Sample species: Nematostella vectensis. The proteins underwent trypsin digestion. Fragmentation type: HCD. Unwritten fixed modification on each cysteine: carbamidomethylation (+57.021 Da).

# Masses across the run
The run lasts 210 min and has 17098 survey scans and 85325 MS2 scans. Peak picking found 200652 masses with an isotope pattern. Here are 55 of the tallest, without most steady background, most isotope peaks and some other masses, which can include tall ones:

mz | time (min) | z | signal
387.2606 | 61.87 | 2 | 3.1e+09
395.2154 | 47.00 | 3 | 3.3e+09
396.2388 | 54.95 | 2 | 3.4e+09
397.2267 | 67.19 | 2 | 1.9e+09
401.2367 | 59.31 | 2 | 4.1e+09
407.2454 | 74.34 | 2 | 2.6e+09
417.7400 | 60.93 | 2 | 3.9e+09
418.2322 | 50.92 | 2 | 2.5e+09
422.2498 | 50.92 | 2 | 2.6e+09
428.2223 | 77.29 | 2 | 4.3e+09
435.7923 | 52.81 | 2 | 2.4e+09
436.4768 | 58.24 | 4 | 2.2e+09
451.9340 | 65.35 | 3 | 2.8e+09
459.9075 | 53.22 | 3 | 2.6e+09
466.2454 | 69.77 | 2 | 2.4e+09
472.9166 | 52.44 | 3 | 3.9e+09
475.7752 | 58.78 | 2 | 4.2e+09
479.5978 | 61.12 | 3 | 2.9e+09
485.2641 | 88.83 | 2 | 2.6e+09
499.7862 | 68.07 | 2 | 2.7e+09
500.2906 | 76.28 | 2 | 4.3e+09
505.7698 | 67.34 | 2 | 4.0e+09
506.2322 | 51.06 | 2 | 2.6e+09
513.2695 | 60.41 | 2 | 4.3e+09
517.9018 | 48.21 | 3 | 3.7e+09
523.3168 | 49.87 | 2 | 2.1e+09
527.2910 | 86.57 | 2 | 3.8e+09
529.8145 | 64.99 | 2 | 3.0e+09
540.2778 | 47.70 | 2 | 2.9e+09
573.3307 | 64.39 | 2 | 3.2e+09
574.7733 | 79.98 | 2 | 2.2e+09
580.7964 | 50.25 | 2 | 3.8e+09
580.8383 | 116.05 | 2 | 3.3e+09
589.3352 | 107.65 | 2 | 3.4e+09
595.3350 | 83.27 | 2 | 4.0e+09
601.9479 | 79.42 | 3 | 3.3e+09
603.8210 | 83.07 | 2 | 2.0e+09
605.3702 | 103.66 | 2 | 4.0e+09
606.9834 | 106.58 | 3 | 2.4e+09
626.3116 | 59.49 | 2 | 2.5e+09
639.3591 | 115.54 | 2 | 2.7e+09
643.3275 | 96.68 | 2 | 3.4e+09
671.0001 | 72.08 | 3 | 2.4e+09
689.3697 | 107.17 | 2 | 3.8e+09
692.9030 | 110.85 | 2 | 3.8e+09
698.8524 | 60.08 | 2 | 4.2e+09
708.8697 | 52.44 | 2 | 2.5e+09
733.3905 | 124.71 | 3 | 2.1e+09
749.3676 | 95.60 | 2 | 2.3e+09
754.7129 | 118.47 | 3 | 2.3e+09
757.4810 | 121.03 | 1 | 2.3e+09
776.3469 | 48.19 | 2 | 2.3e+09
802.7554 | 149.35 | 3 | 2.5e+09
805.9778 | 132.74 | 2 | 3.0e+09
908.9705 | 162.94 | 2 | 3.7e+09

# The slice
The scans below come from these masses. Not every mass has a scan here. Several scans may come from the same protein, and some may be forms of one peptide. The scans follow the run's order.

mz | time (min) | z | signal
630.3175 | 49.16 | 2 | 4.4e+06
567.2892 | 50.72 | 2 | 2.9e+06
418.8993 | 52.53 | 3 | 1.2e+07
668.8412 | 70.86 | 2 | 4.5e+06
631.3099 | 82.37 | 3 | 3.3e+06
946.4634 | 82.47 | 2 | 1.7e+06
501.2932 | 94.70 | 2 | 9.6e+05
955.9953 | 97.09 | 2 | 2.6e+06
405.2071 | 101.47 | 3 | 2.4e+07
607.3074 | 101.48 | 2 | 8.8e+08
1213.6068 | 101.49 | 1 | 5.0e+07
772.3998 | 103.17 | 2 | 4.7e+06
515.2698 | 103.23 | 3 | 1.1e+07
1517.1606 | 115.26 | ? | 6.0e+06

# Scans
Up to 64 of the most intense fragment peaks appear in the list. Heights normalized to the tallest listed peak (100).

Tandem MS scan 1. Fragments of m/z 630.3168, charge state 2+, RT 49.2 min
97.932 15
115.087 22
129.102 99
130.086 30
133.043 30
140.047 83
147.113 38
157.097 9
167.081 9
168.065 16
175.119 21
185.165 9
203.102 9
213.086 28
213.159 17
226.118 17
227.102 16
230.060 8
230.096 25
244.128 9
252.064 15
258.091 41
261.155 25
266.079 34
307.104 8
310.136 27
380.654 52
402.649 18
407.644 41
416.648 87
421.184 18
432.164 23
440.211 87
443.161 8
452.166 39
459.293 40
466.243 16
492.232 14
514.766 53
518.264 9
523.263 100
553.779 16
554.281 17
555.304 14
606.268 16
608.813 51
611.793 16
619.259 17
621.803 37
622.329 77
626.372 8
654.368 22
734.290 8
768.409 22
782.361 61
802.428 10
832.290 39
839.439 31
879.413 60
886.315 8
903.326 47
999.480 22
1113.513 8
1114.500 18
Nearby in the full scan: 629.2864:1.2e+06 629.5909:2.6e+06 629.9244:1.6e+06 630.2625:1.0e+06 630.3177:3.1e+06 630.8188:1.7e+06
Fragment matches:
129.102	a1+
147.113	y1+
621.803	parent-NH3++
839.439	b7+
130.086	y1-NH3+
133.043	imm C(cam)
261.155	y2+
654.368	b5+
768.409	b6+
999.480	b8+
421.184	y3+
606.268	y5+
555.304	b4+
492.232	y4+
244.128	y2-NH3+
157.097	b1+
626.372	a5+
1113.513	b9+
Possible peptides:
1) [+43.0058]-LRNQVNACNK 0.70

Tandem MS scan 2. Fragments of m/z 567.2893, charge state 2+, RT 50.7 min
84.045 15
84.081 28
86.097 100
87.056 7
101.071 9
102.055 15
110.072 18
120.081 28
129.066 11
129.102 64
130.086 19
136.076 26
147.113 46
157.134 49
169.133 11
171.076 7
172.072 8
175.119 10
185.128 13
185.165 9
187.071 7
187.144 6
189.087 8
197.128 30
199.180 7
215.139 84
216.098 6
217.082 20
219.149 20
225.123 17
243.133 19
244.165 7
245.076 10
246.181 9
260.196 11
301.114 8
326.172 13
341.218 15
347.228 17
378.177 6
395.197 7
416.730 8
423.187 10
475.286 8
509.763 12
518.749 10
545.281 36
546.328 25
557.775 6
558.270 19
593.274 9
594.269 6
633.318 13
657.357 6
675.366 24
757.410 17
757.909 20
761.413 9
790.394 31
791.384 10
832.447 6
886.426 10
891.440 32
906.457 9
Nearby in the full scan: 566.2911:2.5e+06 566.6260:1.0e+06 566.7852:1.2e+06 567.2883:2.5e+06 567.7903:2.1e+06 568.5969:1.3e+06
Fragment matches:
86.097	imm L/I
215.139	a2+
129.102	y1-H2O+
147.113	y1+
891.440	y8+
790.394	y7+
84.081	imm K-NH3
546.328	y5+
675.366	y6+
217.082	internal-TD
130.086	y1-NH3+
243.133	b2+
225.123	b2-H2O+
347.228	y3+
102.055	a1+
84.045	imm E-H2O
326.172	b3-H2O+
245.076	internal-DE
101.071	imm Q
246.181	y2+
475.286	y4+
189.087	internal-TD-CO
657.357	y6-H2O+
Possible peptides:
1) ELTDEAQTVK 0.99

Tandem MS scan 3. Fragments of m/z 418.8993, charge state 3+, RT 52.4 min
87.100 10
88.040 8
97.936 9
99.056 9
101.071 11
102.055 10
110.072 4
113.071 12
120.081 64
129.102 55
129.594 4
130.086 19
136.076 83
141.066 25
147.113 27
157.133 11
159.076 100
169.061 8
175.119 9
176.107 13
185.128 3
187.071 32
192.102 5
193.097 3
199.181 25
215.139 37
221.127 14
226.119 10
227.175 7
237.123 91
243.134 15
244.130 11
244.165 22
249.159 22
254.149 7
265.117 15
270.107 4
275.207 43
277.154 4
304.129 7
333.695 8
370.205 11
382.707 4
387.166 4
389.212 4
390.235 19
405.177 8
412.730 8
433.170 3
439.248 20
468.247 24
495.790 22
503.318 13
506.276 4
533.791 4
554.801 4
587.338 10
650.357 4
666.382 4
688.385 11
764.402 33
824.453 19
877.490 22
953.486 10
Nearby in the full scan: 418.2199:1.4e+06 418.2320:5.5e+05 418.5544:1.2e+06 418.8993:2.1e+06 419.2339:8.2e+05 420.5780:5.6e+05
Fragment matches: no assignments
Possible peptides: no peptide assigned

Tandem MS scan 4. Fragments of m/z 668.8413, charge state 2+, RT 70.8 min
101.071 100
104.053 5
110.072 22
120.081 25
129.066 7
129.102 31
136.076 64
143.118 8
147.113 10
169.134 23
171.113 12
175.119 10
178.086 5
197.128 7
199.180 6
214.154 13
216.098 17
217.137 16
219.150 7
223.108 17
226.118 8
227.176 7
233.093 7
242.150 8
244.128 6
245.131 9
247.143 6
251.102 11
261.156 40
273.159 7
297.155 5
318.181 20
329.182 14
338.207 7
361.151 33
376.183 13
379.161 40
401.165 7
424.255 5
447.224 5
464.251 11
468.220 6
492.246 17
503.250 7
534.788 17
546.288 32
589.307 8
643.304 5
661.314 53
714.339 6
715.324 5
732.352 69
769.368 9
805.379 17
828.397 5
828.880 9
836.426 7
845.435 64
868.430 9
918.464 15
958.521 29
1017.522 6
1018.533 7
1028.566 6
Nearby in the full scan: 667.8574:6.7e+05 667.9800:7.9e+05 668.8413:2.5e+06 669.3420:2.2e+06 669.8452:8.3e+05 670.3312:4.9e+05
Fragment matches:
101.071	imm Q
732.352	y7+
845.435	y8+
136.076	imm Y
661.314	y6+
379.161	b3+
261.156	y2+
361.151	b3-H2O+
546.288	y5+
129.102	y1-H2O+
958.521	y9+
534.788	y10-H2O++
223.108	a2+
492.246	b4+
216.098	internal-SQ
329.182	internal-SQI
376.183	y3+
214.154	internal-QI-CO
171.113	internal-GL
251.102	b2+
464.251	a4+
147.113	y1+
242.150	internal-QI
143.118	internal-GL-CO
401.165	internal-N[+0.9840]GLD
233.093	b2-H2O+
227.176	internal-IL
244.128	y2-NH3+
199.180	internal-IL-CO
714.339	y7-H2O+
715.324	y7-NH3+
643.304	y6-H2O+
Possible peptides:
1) YSQILAN[+0.9840]GLDNK 0.99

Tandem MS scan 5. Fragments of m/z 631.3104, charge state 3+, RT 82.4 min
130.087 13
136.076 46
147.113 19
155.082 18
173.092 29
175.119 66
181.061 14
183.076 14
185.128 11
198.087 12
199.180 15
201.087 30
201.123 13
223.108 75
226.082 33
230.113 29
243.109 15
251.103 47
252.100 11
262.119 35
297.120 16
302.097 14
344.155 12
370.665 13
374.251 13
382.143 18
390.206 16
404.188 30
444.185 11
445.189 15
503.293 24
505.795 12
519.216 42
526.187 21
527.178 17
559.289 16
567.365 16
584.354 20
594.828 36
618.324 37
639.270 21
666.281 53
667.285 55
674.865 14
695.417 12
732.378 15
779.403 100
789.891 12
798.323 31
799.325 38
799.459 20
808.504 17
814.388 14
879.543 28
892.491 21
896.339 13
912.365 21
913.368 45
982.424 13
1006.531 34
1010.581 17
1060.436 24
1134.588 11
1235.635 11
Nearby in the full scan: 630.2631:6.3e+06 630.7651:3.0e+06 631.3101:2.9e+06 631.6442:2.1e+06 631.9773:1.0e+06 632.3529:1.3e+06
Fragment matches:
779.403	y6+
175.119	y1+
618.324	y10++
1006.531	y8+
226.082	b2-NH3+
503.293	y4+
892.491	y7+
526.187	b5-H2O+
639.270	b6-H2O+
527.178	b5-NH3+
559.289	y9-NH3++
390.206	y6++
297.120	b3-NH3+
732.378	y12++
243.109	b2+
302.097	internal-ADD
674.865	y11++
982.424	b9-H2O+
374.251	y3+
789.891	y13++
344.155	internal-TQN
1235.635	y10+
1134.588	y9+
Possible peptides:
1) QNADDITQNIFEEAKR 0.99

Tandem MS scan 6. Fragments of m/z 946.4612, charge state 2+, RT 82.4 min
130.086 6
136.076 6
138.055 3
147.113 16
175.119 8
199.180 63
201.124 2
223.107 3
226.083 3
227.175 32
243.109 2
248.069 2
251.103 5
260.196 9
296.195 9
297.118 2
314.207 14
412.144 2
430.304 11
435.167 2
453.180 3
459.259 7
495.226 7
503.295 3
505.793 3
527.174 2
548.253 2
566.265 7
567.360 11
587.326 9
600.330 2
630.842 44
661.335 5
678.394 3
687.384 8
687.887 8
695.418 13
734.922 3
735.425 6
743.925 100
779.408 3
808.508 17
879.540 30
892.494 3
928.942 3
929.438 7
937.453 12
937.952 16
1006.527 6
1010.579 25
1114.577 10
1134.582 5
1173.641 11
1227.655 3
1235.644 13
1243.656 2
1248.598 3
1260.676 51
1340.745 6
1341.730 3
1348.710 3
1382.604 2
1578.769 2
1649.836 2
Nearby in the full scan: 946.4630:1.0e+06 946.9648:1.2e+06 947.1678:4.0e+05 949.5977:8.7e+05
The same neutral mass as scan 5, in a different charge state and at about the same time. Shared peaks include that scan's b2+, y1+, y4+, y6+, y7+, y8+, y9+ and y10+.
Fragment matches:
937.952	parent-NH3++
1235.644	y10+
937.453	parent-H2O++
175.119	y1+
1006.527	y8+
1134.582	y9+
779.408	y6+
1348.710	y11+
892.494	y7+
503.295	y4+
226.083	b2-NH3+
243.109	b2+
297.118	b3-NH3+
527.174	b5-NH3+
1578.769	y13+
412.144	b4-NH3+
1649.836	y14+
Possible peptides:
1) QNADDITQNIFEEAKR 0.90

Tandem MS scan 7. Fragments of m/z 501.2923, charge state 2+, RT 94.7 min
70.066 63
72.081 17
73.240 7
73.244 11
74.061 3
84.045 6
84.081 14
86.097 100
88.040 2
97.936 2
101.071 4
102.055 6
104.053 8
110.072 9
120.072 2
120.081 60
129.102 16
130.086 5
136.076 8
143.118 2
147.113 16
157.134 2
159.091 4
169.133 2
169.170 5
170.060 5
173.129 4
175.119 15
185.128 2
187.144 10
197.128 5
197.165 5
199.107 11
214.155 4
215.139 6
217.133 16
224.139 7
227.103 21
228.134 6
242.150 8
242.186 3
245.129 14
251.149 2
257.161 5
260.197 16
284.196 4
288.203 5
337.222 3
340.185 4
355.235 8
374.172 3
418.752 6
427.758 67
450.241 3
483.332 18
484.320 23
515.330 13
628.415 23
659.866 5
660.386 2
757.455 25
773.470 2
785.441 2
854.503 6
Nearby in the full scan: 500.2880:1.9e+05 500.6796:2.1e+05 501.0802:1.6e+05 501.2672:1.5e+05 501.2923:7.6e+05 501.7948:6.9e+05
Fragment matches:
86.097	imm L/I
427.758	y7++
70.066	imm P
120.081	imm F
757.455	y6+
628.415	y5+
227.103	internal-PE
217.133	a2+
175.119	y1+
245.129	b2+
515.330	y4+
199.107	internal-PE-CO
228.134	internal-IN
418.752	y7-H2O++
102.055	imm E
854.503	y7+
84.045	imm E-H2O
288.203	y2+
340.185	internal-PEI
374.172	b3+
Possible peptides:
1) FPEINLIR 0.99

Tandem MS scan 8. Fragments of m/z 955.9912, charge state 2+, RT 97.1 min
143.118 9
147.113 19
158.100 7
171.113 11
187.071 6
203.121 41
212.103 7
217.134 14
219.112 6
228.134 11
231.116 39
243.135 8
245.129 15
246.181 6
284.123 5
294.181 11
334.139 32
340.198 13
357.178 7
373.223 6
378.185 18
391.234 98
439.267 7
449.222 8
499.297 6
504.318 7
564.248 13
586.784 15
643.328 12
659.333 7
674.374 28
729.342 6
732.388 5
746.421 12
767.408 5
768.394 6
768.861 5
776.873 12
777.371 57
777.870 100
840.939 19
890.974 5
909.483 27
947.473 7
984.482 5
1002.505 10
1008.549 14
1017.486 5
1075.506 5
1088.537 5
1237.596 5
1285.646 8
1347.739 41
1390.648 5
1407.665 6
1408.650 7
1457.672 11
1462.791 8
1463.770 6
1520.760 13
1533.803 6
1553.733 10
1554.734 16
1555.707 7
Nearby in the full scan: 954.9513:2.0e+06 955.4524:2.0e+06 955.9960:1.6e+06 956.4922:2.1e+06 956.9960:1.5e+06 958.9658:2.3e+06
Fragment matches:
391.234	y3+
1347.739	y12+
203.121	a2+
231.116	b2+
334.139	internal-FAD
674.374	y12++
909.483	y8+
147.113	y1+
840.939	y15++
378.185	b3+
245.129	internal-PF
1008.549	y9+
217.134	internal-PF-CO
340.198	internal-PNK
564.248	b5+
1520.760	b14+
746.421	y7+
294.181	y2+
228.134	internal-NL
1002.505	b9+
449.222	b4+
439.267	internal-PNKV
504.318	y4+
212.103	internal-PN
947.473	parent-NH3++
219.112	internal-FA
187.071	internal-AD
1533.803	y14+
1407.665	b13+
373.223	y3-H2O+
1390.648	b13-NH3+
767.408	y14++
284.123	internal-ADP
Possible peptides:
1) MVFADPNKVYAGNLPFK 0.99

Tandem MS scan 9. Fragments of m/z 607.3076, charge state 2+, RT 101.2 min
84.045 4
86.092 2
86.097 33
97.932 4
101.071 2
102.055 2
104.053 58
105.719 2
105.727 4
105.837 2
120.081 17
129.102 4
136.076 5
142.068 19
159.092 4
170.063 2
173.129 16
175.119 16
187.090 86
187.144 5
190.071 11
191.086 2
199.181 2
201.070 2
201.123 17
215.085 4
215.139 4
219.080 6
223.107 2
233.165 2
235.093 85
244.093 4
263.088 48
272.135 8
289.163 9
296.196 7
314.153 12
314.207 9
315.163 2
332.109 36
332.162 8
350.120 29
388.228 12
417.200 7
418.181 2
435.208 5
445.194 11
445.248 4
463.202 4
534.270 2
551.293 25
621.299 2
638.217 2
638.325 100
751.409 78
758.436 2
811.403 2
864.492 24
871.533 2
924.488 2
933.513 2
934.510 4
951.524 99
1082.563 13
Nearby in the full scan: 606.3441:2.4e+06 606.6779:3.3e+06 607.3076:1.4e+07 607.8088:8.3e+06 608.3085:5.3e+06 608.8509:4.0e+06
Fragment matches:
638.325	y5+
951.524	y8+
235.093	a2+
751.409	y6+
104.053	imm M
263.088	b2+
332.109	b3-H2O+
86.097	imm L/I
350.120	b3+
551.293	y4+
864.492	y7+
201.123	internal-SL
175.119	y1+
173.129	internal-SL-CO
1082.563	y9+
314.153	internal-MSL-H2O
388.228	y3+
445.194	b4-H2O+
314.207	internal-SLL
289.163	y2+
272.135	y2-NH3+
332.162	internal-MSL
296.196	internal-SLL-H2O
219.080	internal-MS
136.076	imm Y
435.208	a4+
445.248	internal-MSLL
463.202	b4+
621.299	y5-NH3+
933.513	y8-H2O+
201.070	internal-MS-H2O
534.270	y4-NH3+
191.086	internal-MS-CO
Possible peptides:
1) MMSLLSYVNR 0.99

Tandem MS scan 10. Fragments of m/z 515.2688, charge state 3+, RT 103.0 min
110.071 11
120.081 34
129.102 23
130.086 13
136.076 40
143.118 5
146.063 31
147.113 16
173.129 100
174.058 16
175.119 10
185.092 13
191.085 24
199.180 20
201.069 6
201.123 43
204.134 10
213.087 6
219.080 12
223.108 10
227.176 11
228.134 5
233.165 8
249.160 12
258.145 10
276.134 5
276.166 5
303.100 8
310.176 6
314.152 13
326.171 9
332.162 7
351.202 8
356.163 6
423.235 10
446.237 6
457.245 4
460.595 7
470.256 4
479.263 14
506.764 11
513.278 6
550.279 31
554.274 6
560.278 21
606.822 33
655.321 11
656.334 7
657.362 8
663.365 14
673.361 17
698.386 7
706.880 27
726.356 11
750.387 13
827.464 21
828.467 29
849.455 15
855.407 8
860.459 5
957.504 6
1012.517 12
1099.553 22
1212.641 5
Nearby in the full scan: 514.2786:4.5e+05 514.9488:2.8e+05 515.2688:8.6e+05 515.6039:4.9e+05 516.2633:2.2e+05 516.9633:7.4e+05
Fragment matches:
136.076	imm Y
120.081	imm F
606.822	y10++
550.279	y9++
706.880	y12++
191.085	a2+
129.102	y1-H2O+
1099.553	y9+
147.113	y1+
849.455	y7+
663.365	y11++
130.086	y1-NH3+
750.387	y6+
314.152	b3-H2O+
219.080	b2+
1012.517	y8+
506.764	y8++
204.134	y2+
351.202	y3+
332.162	b3+
201.069	b2-H2O+
1212.641	y10+
Possible peptides:
1) MSLLSYVNREFGK 0.99

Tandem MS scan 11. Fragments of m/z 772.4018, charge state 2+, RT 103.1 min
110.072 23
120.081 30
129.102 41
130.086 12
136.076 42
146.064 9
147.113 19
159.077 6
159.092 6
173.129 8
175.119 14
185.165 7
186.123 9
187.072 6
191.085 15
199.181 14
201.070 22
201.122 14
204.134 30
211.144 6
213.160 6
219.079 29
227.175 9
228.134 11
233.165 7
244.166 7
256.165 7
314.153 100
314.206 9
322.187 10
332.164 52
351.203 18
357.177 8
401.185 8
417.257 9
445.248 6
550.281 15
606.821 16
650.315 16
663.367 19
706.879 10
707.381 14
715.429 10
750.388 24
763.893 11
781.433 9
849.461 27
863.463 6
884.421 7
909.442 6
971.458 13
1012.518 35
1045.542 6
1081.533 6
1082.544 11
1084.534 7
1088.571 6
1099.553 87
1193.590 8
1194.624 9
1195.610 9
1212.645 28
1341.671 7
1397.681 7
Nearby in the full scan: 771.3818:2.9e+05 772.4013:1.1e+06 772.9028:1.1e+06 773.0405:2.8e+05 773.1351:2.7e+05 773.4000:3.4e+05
The same neutral mass as scan 10, in a different charge state and at about the same time. Shared peaks include scan 10's y7+, y8+, y9+, y9++, y10+, y10++, y11++ and y12++.
Fragment matches:
314.153	b3-H2O+
1099.553	y9+
332.164	b3+
136.076	imm Y
129.102	y1-H2O+
1012.518	y8+
204.134	y2+
120.081	imm F
219.079	b2+
1212.645	y10+
849.461	y7+
750.388	y6+
201.070	b2-H2O+
663.367	y11++
147.113	y1+
351.203	y3+
606.821	y10++
550.281	y9++
191.085	a2+
199.181	internal-LL-CO
201.122	internal-SL
707.381	y12++ M+1
130.086	y1-NH3+
763.893	parent-NH3++
706.879	y12++
314.206	internal-SLL
186.123	y2-H2O+
227.175	internal-LL
1194.624	y10-H2O+
1195.610	y10-NH3+
1193.590	b10+
173.129	internal-SL-CO
1397.681	b12+
1081.533	y9-H2O+
445.248	b4+
Possible peptides:
1) MSLLSYVNREFGK 0.99

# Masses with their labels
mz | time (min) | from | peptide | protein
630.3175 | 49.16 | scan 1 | [+43.0058]-LRNQVNACNK (uncertain) | Uncharacterized protein (A7T9L7), if the peptide is right
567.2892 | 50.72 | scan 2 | ELTDEAQTVK | NSFL1 cofactor p47 (A7SCW2)
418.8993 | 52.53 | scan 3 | not assigned | -
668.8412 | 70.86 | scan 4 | YSQILAN[+0.9840]GLDNK | Small ribosomal subunit protein uS13 (A7SH82)
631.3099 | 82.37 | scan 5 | QNADDITQNIFEEAKR | NSFL1 cofactor p47 (A7SCW2)
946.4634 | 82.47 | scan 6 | QNADDITQNIFEEAKR | NSFL1 cofactor p47 (A7SCW2)
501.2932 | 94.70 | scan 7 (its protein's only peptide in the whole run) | FPEINLIR | Glycosyl transferase CAP10 domain-containing protein (A7RMI0) (rests on one peptide)
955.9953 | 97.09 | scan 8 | MVFADPNKVYAGNLPFK | RRM domain-containing protein (A7SMA7)
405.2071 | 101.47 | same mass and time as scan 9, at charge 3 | MMSLLSYVNR | Uncharacterized protein (A7T9L7)
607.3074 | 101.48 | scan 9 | MMSLLSYVNR | Uncharacterized protein (A7T9L7)
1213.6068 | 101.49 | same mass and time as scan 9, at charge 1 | MMSLLSYVNR | Uncharacterized protein (A7T9L7)
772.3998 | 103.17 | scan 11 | MSLLSYVNREFGK | Uncharacterized protein (A7T9L7)
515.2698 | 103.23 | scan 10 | MSLLSYVNREFGK | Uncharacterized protein (A7T9L7)
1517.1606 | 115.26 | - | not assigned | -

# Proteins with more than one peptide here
- Scans 2, 5 and 6: 2 peptides of NSFL1 cofactor p47 (NEMVEDRAFT_v1g113586, A7SCW2). These scans cover residues 139-154 and 374-383 of its 397 residues.
- Scans 9, 10 and 11: 2 peptides of Uncharacterized protein (NEMVEDRAFT_v1g224212, A7T9L7). These scans cover residues 134-147 of its 205 residues. Scan 1 may belong here too.